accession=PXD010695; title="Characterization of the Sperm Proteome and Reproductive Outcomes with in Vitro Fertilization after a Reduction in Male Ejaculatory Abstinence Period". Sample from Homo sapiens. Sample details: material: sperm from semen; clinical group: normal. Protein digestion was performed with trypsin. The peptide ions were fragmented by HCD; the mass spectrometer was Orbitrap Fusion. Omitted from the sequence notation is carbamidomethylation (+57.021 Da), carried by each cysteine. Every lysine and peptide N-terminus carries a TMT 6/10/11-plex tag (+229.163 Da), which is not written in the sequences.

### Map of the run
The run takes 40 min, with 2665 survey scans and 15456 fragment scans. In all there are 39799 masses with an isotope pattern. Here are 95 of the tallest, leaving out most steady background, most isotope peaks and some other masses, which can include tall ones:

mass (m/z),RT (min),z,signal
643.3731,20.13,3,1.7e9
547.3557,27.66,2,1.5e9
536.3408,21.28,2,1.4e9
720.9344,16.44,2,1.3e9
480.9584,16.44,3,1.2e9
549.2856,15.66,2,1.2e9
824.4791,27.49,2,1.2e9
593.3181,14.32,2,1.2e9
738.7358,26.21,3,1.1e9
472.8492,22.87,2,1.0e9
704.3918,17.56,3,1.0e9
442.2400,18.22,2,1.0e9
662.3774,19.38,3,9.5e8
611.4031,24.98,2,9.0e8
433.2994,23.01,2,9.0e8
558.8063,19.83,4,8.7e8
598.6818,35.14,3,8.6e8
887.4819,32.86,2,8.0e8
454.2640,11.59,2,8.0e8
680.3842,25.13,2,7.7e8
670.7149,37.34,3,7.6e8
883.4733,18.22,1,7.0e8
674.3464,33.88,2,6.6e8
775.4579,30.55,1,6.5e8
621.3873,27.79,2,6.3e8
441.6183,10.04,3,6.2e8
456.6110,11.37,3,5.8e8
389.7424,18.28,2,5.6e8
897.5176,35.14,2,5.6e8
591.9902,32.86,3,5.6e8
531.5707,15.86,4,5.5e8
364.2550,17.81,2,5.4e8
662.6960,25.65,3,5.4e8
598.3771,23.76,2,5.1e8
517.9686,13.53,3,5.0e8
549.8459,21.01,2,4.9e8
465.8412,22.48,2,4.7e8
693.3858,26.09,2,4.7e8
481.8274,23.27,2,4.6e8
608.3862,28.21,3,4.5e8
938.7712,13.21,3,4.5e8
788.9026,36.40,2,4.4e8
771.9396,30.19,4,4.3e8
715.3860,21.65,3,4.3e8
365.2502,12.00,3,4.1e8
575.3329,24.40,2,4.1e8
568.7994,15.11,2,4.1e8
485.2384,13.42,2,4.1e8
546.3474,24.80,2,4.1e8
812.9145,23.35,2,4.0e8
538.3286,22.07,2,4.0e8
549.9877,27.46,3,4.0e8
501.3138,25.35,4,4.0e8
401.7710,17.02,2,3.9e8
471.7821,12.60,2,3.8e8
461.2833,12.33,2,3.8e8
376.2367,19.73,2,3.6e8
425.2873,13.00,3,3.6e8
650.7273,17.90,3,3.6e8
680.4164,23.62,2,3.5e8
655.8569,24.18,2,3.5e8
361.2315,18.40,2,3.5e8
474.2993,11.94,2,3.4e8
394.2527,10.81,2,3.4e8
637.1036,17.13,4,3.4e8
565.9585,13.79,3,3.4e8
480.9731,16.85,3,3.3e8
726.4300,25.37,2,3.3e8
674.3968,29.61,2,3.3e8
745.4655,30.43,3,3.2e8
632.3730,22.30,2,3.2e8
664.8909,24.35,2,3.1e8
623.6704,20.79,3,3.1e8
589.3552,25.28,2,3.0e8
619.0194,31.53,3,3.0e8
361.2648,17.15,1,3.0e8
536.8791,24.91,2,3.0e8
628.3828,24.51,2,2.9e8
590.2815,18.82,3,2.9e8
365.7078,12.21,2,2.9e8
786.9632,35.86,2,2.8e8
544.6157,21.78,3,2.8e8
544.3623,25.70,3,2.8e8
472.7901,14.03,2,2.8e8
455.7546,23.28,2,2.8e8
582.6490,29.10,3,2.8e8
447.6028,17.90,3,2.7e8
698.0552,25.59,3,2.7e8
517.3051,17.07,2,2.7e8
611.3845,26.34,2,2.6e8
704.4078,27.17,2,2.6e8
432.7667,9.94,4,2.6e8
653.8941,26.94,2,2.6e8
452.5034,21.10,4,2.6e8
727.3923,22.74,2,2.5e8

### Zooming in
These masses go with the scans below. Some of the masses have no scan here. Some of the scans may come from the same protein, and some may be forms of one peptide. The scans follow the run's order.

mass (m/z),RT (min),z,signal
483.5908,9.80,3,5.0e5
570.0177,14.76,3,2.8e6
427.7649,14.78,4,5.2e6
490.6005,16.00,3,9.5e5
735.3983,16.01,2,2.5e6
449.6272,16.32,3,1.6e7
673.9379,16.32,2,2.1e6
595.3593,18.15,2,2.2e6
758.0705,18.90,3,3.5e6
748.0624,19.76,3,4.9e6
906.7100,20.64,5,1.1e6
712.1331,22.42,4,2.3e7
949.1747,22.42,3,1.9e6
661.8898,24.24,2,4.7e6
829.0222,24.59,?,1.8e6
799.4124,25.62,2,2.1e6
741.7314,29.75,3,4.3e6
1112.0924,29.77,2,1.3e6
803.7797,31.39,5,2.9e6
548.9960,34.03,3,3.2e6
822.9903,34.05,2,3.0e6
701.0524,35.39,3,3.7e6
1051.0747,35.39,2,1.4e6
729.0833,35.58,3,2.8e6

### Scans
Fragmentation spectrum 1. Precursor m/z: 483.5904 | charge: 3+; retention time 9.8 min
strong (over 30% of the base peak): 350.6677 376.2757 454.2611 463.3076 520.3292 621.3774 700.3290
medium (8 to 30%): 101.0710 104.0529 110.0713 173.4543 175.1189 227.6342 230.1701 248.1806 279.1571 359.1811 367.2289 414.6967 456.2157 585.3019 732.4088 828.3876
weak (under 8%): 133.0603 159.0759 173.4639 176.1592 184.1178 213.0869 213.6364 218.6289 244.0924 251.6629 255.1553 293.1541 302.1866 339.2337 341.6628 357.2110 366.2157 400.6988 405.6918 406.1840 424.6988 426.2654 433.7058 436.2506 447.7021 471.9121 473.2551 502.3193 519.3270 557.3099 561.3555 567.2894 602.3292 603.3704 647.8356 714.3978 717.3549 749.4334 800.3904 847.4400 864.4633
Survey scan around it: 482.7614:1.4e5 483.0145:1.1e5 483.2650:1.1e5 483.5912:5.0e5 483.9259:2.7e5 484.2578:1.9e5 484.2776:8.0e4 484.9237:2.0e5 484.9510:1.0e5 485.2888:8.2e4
Likeliest peptide: HSMDQTGSK
Certainty: 99%
Alternatives: none found
Assignments:
  520.3292 y3
  700.3290 b4
  350.6677 b4^2
  621.3774 y4
  454.2611 b2
  463.3076 y2
  376.2757 y1
  230.1701 whole tag
  367.2289 b1
  585.3019 b3
  227.6342 b2^2
  732.4088 y5-17
  828.3876 b5
  414.6967 b5^2
  101.0710 imm Q
  110.0713 imm H
  104.0529 imm M
  456.2157 b6-18^2
  567.2894 b3-18
  339.2337 a1
  341.6628 b4-18^2
  436.2506 b2-18
  603.3704 y4-18
  502.3193 y3-18
  293.1541 b3^2
  557.3099 a3
  366.2157 y5-18^2
  406.1840 b5-17^2
  302.1866 y4-18^2
  426.2654 a2
  244.0924 internal DQ
  800.3904 a5
  159.0759 internal TG
  749.4334 y5
  864.4633 y6
  184.1178 b1^2
  218.6289 b2-18^2
  847.4400 y6-17
  405.6918 b5-18^2
  251.6629 y3-18^2

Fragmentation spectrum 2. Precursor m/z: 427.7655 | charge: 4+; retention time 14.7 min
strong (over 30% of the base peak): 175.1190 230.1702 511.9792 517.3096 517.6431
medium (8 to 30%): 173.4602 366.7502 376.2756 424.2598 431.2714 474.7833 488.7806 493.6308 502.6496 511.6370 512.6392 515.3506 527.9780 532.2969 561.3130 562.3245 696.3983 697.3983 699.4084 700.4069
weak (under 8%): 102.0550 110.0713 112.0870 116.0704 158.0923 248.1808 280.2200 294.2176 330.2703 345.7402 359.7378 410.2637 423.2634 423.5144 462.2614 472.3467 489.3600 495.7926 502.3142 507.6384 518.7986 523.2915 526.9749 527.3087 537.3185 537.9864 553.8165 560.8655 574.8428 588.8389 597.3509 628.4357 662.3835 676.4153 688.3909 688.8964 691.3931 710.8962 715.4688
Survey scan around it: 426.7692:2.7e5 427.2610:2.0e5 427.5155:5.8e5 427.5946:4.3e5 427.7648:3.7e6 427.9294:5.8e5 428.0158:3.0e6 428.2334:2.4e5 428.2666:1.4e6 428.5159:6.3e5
Likeliest peptide: KMEESLKR
Certainty: 99%
Alternatives: none found
Assignments:
  230.1702 whole tag
  175.1190 y1
  511.9792 b7^3
  488.7806 b4^2
  532.2969 b5^2
  366.7502 y4^2
  424.2598 b3^2
  515.3506 y2-17
  431.2714 y5^2
  561.3130 y7^2
  523.2915 b5-18^2
  588.8389 b6^2
  359.7378 b2^2
  294.2176 b1^2
  423.2634 parent-18^4
  423.5144 parent-18^4 13C
  112.0870 imm R-17
  158.0923 y1-17
  102.0550 imm E
  628.4357 y3-17
  715.4688 y4-17
  495.7926 y6^2

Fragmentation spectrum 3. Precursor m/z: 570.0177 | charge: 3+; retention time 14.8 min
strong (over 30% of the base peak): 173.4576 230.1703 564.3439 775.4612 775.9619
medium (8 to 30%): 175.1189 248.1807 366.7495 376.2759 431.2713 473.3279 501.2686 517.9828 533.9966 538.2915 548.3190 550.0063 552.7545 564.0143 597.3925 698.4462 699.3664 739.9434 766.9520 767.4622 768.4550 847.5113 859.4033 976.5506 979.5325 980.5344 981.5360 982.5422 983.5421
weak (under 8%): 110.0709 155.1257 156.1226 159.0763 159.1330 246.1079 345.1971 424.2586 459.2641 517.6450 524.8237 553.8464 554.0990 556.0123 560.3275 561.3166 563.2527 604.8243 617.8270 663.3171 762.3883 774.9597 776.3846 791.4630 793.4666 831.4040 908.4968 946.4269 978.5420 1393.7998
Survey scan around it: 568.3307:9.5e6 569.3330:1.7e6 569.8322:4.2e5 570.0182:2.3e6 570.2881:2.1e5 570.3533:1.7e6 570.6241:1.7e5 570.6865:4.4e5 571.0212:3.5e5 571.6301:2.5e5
Same neutral mass as scan 2, at another charge and at about the same time. Recurring here: scan 2's b3^2, y1, y4^2, y5^2 and y7^2.
Likeliest peptide: KMEESLKR
Certainty: 90%
Alternatives: none found
Assignments:
  564.3439 parent-17^3
  230.1703 whole tag
  767.4622 b7^2
  431.2713 y5^2
  366.7495 y4^2
  175.1189 y1
  564.0143 parent-18^3
  976.5506 b4
  847.5113 b3
  561.3166 y7^2
  424.2586 b3^2

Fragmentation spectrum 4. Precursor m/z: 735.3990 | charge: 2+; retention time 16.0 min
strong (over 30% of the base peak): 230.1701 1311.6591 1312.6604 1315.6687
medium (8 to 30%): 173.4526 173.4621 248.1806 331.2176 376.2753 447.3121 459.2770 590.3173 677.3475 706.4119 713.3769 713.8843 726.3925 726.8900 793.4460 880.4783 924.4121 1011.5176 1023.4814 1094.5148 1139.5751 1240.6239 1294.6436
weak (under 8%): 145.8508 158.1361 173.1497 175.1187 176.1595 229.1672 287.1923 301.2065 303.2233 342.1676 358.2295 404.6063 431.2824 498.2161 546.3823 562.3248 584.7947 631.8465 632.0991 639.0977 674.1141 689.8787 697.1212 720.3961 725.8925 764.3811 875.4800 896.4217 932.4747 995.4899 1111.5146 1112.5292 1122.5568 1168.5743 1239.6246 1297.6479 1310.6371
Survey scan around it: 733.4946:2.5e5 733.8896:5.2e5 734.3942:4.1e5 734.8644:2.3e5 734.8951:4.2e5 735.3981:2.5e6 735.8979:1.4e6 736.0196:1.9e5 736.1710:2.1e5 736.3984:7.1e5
Likeliest peptide: TQMSSCVAK
Certainty: 99%
Alternatives: none found
Assignments:
  230.1701 whole tag
  880.4783 y6
  726.8900 parent-17^2
  376.2753 y1
  726.3925 parent-18^2
  1011.5176 y7
  331.2176 b1
  1023.4814 b7
  447.3121 y2
  459.2770 b2
  924.4121 b6
  1094.5148 b8
  793.4460 y5
  1139.5751 y8
  590.3173 b3
  677.3475 b4
  706.4119 y4
  303.2233 a1
  546.3823 y3
  764.3811 b5
  896.4217 a6
  562.3248 a3
  995.4899 a7
  431.2824 a2
  1122.5568 y8-17

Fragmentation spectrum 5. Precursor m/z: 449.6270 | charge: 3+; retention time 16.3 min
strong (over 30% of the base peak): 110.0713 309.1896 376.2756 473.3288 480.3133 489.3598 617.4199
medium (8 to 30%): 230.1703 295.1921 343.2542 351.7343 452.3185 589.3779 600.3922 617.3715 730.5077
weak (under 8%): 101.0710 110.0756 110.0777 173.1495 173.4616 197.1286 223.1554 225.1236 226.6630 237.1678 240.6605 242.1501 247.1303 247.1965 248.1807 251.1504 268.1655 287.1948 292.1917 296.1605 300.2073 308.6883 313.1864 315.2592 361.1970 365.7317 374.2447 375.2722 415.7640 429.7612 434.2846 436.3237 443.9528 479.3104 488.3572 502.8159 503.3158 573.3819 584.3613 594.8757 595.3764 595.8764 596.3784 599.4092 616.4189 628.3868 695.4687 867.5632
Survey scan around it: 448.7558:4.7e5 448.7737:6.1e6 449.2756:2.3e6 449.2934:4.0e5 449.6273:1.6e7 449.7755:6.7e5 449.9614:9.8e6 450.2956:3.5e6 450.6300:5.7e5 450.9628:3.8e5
Likeliest peptide: LHHIQLK
Certainty: 99%
Alternatives: none found
Assignments:
  480.3133 b2
  110.0713 imm H
  617.4199 y3
  489.3598 y2
  376.2756 y1
  309.1896 b3^2
  617.3715 b3
  600.3922 y3-17
  343.2542 b1
  230.1703 whole tag
  730.5077 y4
  452.3185 a2
  589.3779 a3
  429.7612 b5^2
  223.1554 internal HI-28
  365.7317 b4^2
  242.1501 internal IQ
  599.4092 y3-18
  315.2592 a1
  434.2846 y5^2
  251.1504 internal HI
  101.0710 imm Q
  443.9528 parent-17^3
  240.6605 b2^2
  867.5632 y5
  503.3158 y6^2 13C
  502.8159 y6^2

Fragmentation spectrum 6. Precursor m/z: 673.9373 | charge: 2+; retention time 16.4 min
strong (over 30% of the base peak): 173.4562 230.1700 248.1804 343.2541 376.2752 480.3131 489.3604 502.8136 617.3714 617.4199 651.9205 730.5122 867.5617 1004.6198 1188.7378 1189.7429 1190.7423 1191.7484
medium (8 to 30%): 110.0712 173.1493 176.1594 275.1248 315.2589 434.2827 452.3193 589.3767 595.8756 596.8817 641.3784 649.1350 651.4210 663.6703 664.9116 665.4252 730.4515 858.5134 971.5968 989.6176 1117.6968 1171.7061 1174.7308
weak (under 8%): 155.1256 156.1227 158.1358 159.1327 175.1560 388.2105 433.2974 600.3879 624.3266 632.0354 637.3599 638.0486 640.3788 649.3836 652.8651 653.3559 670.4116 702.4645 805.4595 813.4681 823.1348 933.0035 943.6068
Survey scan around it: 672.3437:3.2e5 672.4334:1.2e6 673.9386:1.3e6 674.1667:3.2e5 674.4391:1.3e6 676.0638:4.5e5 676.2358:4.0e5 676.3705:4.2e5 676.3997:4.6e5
Same neutral mass as scan 5, in a different charge state and at about the same time. The peaks in common include scan 5's b2, b3, y1, y2, y3, y5, y5^2 and y6^2.
Likeliest peptide: LHHIQLK
Certainty: 99%
Alternatives: none found
Assignments:
  230.1700 whole tag
  867.5617 y5
  617.4199 y3
  480.3131 b2
  376.2752 y1
  343.2541 b1
  1004.6198 y6
  617.3714 b3
  502.8136 y6^2
  489.3604 y2
  315.2589 a1
  110.0712 imm H
  858.5134 b5
  434.2827 y5^2
  589.3767 a3
  730.4515 b4
  665.4252 parent-17^2
  971.5968 b6
  452.3193 a2
  275.1248 internal HH
  600.3879 y3-17
  702.4645 a4
  943.6068 a6
  388.2105 internal HHI

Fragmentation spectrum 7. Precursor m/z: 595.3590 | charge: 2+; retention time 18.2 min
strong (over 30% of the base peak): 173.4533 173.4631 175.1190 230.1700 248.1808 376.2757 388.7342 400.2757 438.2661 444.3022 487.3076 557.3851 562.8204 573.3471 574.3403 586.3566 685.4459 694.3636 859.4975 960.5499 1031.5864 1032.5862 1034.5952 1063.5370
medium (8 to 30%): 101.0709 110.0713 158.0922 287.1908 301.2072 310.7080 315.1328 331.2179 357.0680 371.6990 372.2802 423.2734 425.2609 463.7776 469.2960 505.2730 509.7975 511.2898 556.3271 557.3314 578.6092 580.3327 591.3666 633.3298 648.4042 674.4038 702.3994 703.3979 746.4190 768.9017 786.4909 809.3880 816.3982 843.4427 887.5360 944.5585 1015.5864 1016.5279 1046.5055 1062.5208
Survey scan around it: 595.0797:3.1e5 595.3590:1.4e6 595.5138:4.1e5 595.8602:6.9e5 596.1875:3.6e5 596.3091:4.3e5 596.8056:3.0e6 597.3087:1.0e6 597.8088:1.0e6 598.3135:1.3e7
Likeliest peptide: TLLQTTGAR
Certainty: 99%
Alternatives: none found
Assignments:
  230.1700 whole tag
  586.3566 parent-18^2
  175.1190 y1
  685.4459 b4
  444.3022 b2
  557.3851 b3
  859.4975 y8
  746.4190 y7
  331.2179 b1
  101.0709 imm Q
  944.5585 b7
  786.4909 b5
  158.0922 y1-17
  633.3298 y6
  1015.5864 b8
  505.2730 y5
  887.5360 b6

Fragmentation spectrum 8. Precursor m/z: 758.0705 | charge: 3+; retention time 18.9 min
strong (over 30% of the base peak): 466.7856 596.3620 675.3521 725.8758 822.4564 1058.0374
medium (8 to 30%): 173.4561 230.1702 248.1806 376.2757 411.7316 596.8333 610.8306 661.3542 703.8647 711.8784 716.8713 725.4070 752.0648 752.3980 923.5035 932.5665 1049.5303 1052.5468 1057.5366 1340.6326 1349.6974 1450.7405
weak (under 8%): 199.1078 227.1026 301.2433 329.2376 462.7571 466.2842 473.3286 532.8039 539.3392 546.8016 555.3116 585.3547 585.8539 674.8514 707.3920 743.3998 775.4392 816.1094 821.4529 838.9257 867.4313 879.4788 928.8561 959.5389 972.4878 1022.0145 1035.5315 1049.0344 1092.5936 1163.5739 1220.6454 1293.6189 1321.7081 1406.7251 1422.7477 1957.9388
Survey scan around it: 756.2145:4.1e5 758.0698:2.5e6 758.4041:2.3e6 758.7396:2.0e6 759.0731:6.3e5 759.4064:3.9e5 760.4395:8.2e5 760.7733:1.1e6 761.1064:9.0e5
Likeliest peptide: VKMDCQETPEGYK
Certainty: 99%
Alternatives: none found
Assignments:
  822.4564 y5
  675.3521 b7^2
  725.8758 b8^2
  466.7856 b4^2
  596.3620 y3
  752.3980 parent-17^3
  230.1702 whole tag
  923.5035 y6
  610.8306 b6^2
  376.2757 y1
  411.7316 y5^2
  725.4070 y4
  752.0648 parent-18^3
  1340.6326 y9
  716.8713 b8-18^2
  1450.7405 b8
  1052.5468 y7
  1349.6974 b7
  932.5665 b4
  539.3392 y2
  546.8016 b5^2
  838.9257 b10^2
  227.1026 internal PE
  329.2376 b1
  972.4878 y12^2
  199.1078 internal TP
  1422.7477 a8
  301.2433 a1
  1321.7081 a7
  1220.6454 b6
  1163.5739 y8-17
  867.4313 b11^2
  1092.5936 b5
  707.3920 y4-18

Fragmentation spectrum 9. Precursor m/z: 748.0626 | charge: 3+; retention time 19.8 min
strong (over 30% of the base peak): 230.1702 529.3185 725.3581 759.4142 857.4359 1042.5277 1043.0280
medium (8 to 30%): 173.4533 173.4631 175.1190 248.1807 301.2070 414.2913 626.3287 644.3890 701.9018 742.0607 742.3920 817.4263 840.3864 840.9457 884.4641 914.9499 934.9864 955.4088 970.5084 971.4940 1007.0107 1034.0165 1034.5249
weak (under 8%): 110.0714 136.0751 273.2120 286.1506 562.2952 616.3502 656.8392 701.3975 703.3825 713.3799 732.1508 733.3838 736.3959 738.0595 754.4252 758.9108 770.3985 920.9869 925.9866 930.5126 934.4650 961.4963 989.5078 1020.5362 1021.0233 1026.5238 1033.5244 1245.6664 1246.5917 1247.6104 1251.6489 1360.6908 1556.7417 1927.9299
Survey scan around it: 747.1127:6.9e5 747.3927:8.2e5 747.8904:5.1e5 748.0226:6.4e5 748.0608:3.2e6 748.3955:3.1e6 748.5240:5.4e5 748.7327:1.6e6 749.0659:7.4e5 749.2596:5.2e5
Likeliest peptide: AIDSSNLKDDYSTAQR
Certainty: 99%
Alternatives: none found
Assignments:
  759.4142 b10^2
  725.3581 y6
  529.3185 b3
  857.4359 y13^2
  230.1702 whole tag
  701.9018 b9^2
  1034.5249 b15^2
  742.3920 parent-17^3
  175.1190 y1
  840.3864 y7
  971.4940 y15^2
  742.0607 parent-18^3
  301.2070 b1
  914.9499 y14^2
  955.4088 y8
  644.3890 b8^2
  884.4641 b12^2
  970.5084 b14^2
  817.4263 b6
  414.2913 b2
  934.9864 b13^2
  840.9457 b11^2
  273.2120 a1
  925.9866 b13-18^2
  562.2952 y5
  286.1506 y2-17
  930.5126 b7
  770.3985 y11^2
  616.3502 b4
  656.8392 y9^2
  713.3799 y10^2
  703.3825 b5
  961.4963 b14-18^2
  136.0751 imm Y

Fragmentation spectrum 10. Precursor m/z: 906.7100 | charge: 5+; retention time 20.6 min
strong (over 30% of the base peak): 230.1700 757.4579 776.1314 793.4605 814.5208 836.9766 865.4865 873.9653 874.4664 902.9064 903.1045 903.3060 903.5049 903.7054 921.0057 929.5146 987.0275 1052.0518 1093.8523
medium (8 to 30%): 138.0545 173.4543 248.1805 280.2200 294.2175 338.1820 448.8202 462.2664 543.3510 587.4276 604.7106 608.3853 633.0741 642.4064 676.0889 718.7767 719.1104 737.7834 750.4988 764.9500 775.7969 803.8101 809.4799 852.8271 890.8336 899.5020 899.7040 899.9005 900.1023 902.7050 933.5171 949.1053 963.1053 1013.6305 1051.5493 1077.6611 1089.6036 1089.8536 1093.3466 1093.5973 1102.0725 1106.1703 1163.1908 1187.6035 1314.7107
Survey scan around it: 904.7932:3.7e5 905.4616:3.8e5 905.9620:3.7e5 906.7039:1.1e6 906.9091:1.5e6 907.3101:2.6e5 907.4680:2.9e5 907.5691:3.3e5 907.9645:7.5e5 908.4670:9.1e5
Likeliest peptide: KPLVTGSKEPSITQGNTEDQGSGPSETKPVVSISR via the M+2 peak
Certainty: 99%
Alternatives: none found
Assignments:
  903.3060 parent-17^5 13C2
  903.1045 parent-17^5 13C
  903.5049 parent-17^5 13C3
  865.4865 y15^2
  902.9064 parent-17^5
  987.0275 y17^2
  757.4579 y7
  929.5146 y16^2
  793.4605 y13^2
  814.5208 b9^2
  921.0057 y16-17^2
  836.9766 y14^2
  1052.0518 y18^2 13C
  776.1314 b16^3 13C
  230.1700 whole tag
  719.1104 b14^3 13C
  764.9500 y12^2
  1187.6035 y21^2
  1013.6305 b13^2
  587.4276 b1
  963.1053 b12^2
  676.0889 b13^3
  1051.5493 y18^2
  604.7106 b11^3
  294.2175 b1^2
  448.8202 b4^2
  543.3510 b9^3
  1163.1908 b16^2
  642.4064 b12^3
  775.7969 b16^3
  737.7834 b15^3
  718.7767 b14^3
  1102.0725 y19^2
  1077.6611 b14^2
  809.4799 b17^3
  902.7050 parent-18^5
  608.3853 y9^2
  933.5171 b20^3
  890.8336 b19^3
  462.2664 y4
  1106.1703 b15^2

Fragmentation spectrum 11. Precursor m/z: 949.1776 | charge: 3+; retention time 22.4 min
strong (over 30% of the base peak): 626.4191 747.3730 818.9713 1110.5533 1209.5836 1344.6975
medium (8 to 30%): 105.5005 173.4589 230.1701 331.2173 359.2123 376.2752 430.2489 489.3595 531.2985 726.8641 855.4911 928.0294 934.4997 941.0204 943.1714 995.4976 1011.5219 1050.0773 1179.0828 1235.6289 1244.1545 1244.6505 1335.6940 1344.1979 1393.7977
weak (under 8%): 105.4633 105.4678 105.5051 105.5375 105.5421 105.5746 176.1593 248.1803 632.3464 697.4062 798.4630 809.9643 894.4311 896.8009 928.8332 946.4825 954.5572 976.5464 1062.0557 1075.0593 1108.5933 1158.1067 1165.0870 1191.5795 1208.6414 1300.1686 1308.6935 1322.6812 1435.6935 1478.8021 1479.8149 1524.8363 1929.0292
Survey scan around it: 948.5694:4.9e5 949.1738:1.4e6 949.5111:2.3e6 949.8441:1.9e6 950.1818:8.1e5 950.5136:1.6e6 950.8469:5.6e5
Likeliest peptide: EATTDFTVDSRPLTQVGGDHIK
Certainty: 99%
Alternatives: none found
Assignments:
  818.9713 y13^2
  1209.5836 b9
  1110.5533 b19^2
  626.4191 y3
  747.3730 b5
  376.2752 y1
  230.1701 whole tag
  1050.0773 y17^2
  943.1714 parent-18^3
  1244.6505 y21^2 13C
  359.2123 b1
  1393.7977 y11
  1179.0828 b20^2
  726.8641 b11^2
  1244.1545 y21^2
  489.3595 y2
  331.2173 a1
  430.2489 b2
  531.2985 b3
  995.4976 b7
  855.4911 y6
  1235.6289 b21^2
  1208.6414 y20^2
  1158.1067 y19^2
  894.4311 b6
  1435.6935 b11-17
  954.5572 y7
  632.3464 b4
  946.4825 b15^2
  697.4062 y11^2
  1191.5795 b9-18
  976.5464 y16^2
  798.4630 y5
  809.9643 y13-18^2

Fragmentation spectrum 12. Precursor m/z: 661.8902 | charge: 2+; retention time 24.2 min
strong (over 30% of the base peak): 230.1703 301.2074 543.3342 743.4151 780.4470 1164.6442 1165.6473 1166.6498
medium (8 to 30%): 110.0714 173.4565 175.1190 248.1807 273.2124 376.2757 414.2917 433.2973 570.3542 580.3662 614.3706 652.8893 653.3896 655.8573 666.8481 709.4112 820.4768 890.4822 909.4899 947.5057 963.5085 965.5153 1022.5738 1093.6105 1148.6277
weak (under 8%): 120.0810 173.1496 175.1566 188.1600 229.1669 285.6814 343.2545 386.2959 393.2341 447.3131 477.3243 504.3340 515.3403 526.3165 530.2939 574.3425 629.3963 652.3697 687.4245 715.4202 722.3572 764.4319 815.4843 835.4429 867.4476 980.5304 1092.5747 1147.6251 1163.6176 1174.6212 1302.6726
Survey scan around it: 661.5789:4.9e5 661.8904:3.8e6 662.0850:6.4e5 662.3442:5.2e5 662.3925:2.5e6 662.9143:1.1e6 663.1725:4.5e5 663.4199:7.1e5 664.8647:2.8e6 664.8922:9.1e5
Likeliest peptide: ALEAEFGK
Certainty: 99%
Alternatives: none found
Assignments:
  230.1703 whole tag
  543.3342 b3
  780.4470 y5
  743.4151 b5
  301.2074 b1
  580.3662 y3
  909.4899 y6
  376.2757 y1
  433.2973 y2
  1022.5738 y7
  414.2917 b2
  890.4822 b6
  614.3706 b4
  273.2124 a1
  709.4112 y4
  947.5057 b7
  653.3896 parent-18^2 13C
  652.8893 parent-18^2
  515.3403 a3
  386.2959 a2
  715.4202 a5
  120.0810 imm F

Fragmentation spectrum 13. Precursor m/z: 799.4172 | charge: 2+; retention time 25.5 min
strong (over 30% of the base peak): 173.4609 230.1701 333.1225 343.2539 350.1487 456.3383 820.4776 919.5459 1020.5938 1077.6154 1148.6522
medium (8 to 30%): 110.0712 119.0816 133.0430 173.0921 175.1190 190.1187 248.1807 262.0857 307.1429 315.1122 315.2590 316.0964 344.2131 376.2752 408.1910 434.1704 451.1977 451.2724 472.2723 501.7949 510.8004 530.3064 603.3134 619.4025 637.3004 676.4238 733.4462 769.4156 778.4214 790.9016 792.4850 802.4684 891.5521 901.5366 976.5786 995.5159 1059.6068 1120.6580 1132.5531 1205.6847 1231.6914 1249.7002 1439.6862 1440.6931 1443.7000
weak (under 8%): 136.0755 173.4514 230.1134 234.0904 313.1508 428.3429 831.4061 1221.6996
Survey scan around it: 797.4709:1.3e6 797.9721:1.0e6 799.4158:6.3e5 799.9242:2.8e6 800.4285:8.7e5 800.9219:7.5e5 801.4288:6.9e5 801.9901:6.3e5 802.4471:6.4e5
Likeliest peptide: NQMPMLMGPPPR
Certainty: 90%
Alternatives: none found
Assignments:
  230.1701 whole tag
  995.5159 y9
  603.3134 b3
  472.2723 b2
  1132.5531 b8
  790.9016 parent-17^2
  344.2131 b1
  175.1190 y1
  831.4061 b5

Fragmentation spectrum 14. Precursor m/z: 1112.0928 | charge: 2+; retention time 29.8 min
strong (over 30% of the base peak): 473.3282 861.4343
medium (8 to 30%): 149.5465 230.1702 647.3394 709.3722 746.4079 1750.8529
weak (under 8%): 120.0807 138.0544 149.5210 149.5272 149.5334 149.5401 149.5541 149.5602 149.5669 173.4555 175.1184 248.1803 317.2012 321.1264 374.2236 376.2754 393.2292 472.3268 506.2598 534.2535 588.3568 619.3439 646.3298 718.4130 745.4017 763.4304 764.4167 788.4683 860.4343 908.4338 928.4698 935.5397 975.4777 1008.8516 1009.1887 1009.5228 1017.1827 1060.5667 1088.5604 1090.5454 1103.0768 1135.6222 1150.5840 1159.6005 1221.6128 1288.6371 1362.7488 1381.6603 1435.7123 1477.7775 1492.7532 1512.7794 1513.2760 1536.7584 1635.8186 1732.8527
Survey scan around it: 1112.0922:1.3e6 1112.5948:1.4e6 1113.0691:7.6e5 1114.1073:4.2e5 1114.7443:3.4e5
Likeliest peptide: SGCIVN(+0.98)NLAEFTVDPK
Certainty: 99%
Alternatives: none found
Assignments:
  473.3282 y2
  861.4343 b6
  1750.8529 b14
  746.4079 b5
  230.1702 whole tag
  647.3394 b4
  534.2535 b3
  975.4777 b7
  1288.6371 b10
  376.2754 y1
  1362.7488 y10
  1088.5604 b8
  619.3439 a4
  1159.6005 b9
  1477.7775 y11
  588.3568 y3
  120.0807 imm F
  1103.0768 parent-18^2
  1435.7123 b11
  718.4130 a5
  1060.5667 a8
  788.4683 y5
  935.5397 y6
  506.2598 a3
  1635.8186 b13
  317.2012 b1
  1732.8527 b14-18
  374.2236 b2
  1135.6222 y8
  1536.7584 b12

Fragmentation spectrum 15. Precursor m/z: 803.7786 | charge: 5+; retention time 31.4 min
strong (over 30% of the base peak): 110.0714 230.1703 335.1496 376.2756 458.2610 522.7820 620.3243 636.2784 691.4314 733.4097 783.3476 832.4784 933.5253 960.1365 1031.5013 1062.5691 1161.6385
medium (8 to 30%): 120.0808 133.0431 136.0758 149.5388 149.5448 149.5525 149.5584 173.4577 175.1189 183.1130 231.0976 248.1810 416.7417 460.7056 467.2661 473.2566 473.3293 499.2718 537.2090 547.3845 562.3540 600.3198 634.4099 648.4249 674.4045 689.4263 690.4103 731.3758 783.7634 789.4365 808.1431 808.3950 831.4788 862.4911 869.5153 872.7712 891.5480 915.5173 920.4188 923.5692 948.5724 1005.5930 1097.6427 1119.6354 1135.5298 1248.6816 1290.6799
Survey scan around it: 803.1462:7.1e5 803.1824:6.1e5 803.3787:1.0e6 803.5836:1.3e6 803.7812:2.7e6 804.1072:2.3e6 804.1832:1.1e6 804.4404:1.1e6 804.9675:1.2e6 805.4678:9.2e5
Likeliest peptide: GPDTLCFDKDEFMKEDFDVDHFVSDCR via the M+3 peak
Certainty: 90%
Alternatives: none found
Assignments:
  335.1496 y2
  1031.5013 b20^3
  110.0714 imm H
  636.2784 y5
  783.3476 y6
  230.1703 whole tag
  960.1365 b18^3
  120.0808 imm F
  537.2090 y4
  499.2718 b3
  600.3198 b4
  872.7712 b16^3
  1135.5298 b8
  460.7056 y7^2
  175.1189 y1
  133.0431 imm C(cam)

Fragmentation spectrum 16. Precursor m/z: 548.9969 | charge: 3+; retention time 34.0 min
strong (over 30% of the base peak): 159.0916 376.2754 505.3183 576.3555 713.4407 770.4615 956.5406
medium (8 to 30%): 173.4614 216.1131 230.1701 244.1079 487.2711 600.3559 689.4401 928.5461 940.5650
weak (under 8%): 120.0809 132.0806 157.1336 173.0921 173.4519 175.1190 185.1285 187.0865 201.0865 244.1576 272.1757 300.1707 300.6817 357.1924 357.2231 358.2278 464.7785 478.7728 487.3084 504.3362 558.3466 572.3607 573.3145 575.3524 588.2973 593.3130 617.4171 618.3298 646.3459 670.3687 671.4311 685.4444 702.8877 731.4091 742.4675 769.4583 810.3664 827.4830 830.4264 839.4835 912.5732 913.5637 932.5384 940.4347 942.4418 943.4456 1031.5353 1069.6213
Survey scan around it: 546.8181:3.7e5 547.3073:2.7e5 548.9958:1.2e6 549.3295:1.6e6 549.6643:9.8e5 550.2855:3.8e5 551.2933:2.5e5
Likeliest peptide: QELLGWLAEK
Certainty: 99%
Alternatives: none found
Assignments:
  576.3555 y3
  770.4615 b5
  159.0916 imm W
  505.3183 y2
  376.2754 y1
  956.5406 b6
  713.4407 b4
  600.3559 b3
  689.4401 y4
  928.5461 a6
  487.2711 b2
  230.1701 whole tag
  244.1079 internal GW
  216.1131 internal GW-28
  487.3084 y2-18
  572.3607 a3
  157.1336 internal LA-28
  358.2278 b1
  932.5384 y6
  185.1285 internal LA
  558.3466 y3-18
  1069.6213 b7
  272.1757 internal WL-28
  685.4444 a4
  173.0921 internal AE-28
  671.4311 y4-18
  300.1707 internal WL
  201.0865 internal AE
  244.1576 y2-18^2
  357.1924 internal LGW
  742.4675 a5
Likely also present: WGDIEFPPPFGR [z=3] - y1 175.1190, y5 573.3145, b3 588.2973, y6 670.3687, b5 830.4264

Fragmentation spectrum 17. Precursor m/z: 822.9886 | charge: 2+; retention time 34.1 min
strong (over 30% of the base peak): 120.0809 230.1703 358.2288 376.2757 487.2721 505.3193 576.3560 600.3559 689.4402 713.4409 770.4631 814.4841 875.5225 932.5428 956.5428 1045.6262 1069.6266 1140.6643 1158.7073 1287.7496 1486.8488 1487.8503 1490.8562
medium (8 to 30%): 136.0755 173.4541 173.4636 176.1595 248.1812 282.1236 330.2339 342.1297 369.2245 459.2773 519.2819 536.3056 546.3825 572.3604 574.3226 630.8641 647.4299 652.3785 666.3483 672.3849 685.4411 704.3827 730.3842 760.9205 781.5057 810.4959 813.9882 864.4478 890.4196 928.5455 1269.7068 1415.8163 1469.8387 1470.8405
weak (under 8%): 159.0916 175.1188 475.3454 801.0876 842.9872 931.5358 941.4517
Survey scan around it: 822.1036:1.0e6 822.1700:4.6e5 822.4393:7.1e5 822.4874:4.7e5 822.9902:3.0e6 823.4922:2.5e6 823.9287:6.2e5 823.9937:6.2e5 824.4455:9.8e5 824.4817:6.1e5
The same neutral mass as scan 16, in a different charge state and at about the same time. The peaks in common include scan 16's b5, b6, b7, y1, y2, y3, y4 and y6.
Likeliest peptide: QELLGWLAEK
Certainty: 99%
Alternatives: none found
Assignments:
  230.1703 whole tag
  376.2757 y1
  932.5428 y6
  487.2721 b2
  600.3559 b3
  713.4409 b4
  1045.6262 y7
  576.3560 y3
  770.4631 b5
  689.4402 y4
  358.2288 b1
  956.5428 b6
  1287.7496 y9
  1069.6266 b7
  814.4841 parent-17^2
  505.3193 y2
  875.5225 y5
  1140.6643 b8
  1158.7073 y8
  928.5455 a6
  813.9882 parent-18^2
  1269.7068 b9
  572.3604 a3
  459.2773 a2
  330.2339 a1
  685.4411 a4
  159.0916 imm W

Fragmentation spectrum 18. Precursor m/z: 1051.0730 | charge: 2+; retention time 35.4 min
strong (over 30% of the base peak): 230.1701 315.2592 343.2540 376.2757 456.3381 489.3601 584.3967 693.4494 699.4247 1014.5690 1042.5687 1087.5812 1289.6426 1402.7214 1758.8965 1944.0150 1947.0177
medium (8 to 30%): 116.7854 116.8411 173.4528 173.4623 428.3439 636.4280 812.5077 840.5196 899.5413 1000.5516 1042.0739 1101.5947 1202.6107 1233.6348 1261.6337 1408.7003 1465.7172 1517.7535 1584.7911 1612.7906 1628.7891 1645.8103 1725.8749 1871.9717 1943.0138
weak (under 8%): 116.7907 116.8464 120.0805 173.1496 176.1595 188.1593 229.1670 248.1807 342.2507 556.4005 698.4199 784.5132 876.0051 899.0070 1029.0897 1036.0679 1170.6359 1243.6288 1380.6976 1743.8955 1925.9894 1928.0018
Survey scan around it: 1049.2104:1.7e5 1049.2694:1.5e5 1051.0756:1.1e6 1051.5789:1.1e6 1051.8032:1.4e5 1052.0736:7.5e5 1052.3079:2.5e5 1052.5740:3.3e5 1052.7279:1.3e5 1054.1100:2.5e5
Likeliest peptide: IIQDLSDSCFGFLK
Certainty: 99%
Alternatives: none found
Assignments:
  699.4247 b4
  230.1701 whole tag
  343.2540 b1
  1087.5812 y7
  376.2757 y1
  1014.5690 b7
  456.3381 b2
  1402.7214 y10
  315.2592 a1
  1289.6426 y9
  1042.5687 parent-17^2
  1758.8965 y13
  693.4494 y4
  489.3601 y2
  584.3967 b3
  1517.7535 y11
  812.5077 b5
  1645.8103 y12
  840.5196 y5
  1042.0739 parent-18^2
  1612.7906 b12
  1465.7172 b11
  1202.6107 y8
  899.5413 b6
  636.4280 y3
  1725.8749 b13
  1628.7891 y12-17
  1101.5947 b8
  1000.5516 y6
  1261.6337 b9
  1584.7911 a12
  1408.7003 b10
  428.3439 a2
  1233.6348 a9
  120.0805 imm F
  556.4005 a3
  1243.6288 b9-18
  1380.6976 a10
  784.5132 a5

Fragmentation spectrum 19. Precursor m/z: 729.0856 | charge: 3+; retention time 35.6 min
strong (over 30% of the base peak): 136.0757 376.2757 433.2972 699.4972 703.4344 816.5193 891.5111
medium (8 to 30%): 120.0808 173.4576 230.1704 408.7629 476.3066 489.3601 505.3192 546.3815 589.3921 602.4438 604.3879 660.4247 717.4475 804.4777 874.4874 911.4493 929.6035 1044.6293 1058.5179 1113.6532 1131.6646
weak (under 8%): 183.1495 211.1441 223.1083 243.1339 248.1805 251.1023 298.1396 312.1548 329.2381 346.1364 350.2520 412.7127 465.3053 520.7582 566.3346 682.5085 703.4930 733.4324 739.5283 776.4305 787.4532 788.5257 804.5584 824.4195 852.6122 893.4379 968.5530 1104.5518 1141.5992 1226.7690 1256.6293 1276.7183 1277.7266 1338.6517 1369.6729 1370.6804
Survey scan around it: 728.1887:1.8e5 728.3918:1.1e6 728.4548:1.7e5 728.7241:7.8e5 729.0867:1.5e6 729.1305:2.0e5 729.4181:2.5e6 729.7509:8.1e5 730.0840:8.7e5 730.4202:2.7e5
Likeliest peptide: VFINLLDSYSSGNIGK
Certainty: 90%
Alternatives: none found
Assignments:
  433.2972 y2
  816.5193 b5
  703.4344 b4
  136.0757 imm Y
  376.2757 y1
  891.5111 y7
  1044.6293 b7
  717.4475 y5
  929.6035 b6
  230.1704 whole tag
  546.3815 y3
  1113.6532 b8-18
  804.4777 y6
  1131.6646 b8
  589.3921 b3
  120.0808 imm F
  660.4247 y4
  476.3066 b2
  874.4874 y7-17
  1141.5992 y9
  329.2381 b1
  223.1083 internal SY-28
  787.4532 y6-17
  1277.7266 b9-18 13C
  1256.6293 y10
  251.1023 internal SY
  788.5257 a5
  1276.7183 b9-18
  346.1364 internal SSGN

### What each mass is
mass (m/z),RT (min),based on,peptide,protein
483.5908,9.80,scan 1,HSMDQTGSK,CKAP5
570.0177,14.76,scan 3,KMEESLKR,COG2
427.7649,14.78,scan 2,KMEESLKR,COG2
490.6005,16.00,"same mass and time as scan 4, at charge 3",TQMSSCVAK,CKAP5
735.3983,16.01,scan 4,TQMSSCVAK,CKAP5
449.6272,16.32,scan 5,LHHIQLK,AK7
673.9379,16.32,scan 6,LHHIQLK,AK7
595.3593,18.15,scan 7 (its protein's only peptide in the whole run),TLLQTTGAR,DDHD1 (rests on one peptide)
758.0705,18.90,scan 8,VKMDCQETPEGYK,FLNB
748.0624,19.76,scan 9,AIDSSNLKDDYSTAQR,PCID2
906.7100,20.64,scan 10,KPLVTGSKEPSITQGNTEDQGSGPSETKPVVSISR via the M+2 peak,COG2
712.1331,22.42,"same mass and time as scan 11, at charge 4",EATTDFTVDSRPLTQVGGDHIK,FLNB
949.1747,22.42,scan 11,EATTDFTVDSRPLTQVGGDHIK,FLNB
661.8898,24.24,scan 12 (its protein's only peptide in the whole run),ALEAEFGK,RBMXL2 (rests on one peptide)
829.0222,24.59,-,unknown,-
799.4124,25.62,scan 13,NQMPMLMGPPPR,DGKA
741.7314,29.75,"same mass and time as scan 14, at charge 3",SGCIVN(+0.98)NLAEFTVDPK,FLNB
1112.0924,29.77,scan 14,SGCIVN(+0.98)NLAEFTVDPK,FLNB
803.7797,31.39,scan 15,GPDTLCFDKDEFMKEDFDVDHFVSDCR via the M+3 peak,COG2
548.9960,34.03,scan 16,QELLGWLAEK,CKAP5
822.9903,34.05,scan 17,QELLGWLAEK,CKAP5
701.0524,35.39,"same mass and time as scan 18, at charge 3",IIQDLSDSCFGFLK,COG2
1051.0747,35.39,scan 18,IIQDLSDSCFGFLK,COG2
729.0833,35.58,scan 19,VFINLLDSYSSGNIGK,AK7

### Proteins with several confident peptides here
- Scans 1, 4, 16 and 17: 3 peptides of Cytoskeleton-associated protein 5 (CKAP5, Q14008). These scans cover residues 996-1005, 1198-1206 and 1800-1808 of its 2032 residues.
- Scans 2, 3, 10, 15 and 18: 4 peptides of Conserved oligomeric Golgi complex subunit 2 (COG2, Q14746). These scans cover residues 11-37, 476-510, 571-584 and 659-666 of its 738 residues.
- Scans 5, 6 and 19: 2 peptides of Adenylate kinase 7 (AK7, Q96M32). These scans cover residues 20-35 and 393-399 of its 723 residues.
- Scans 8, 11 and 14: 3 peptides of Filamin-B (FLNB, O75369). These scans cover residues 658-673, 1246-1267 and 2427-2439 of its 2602 residues.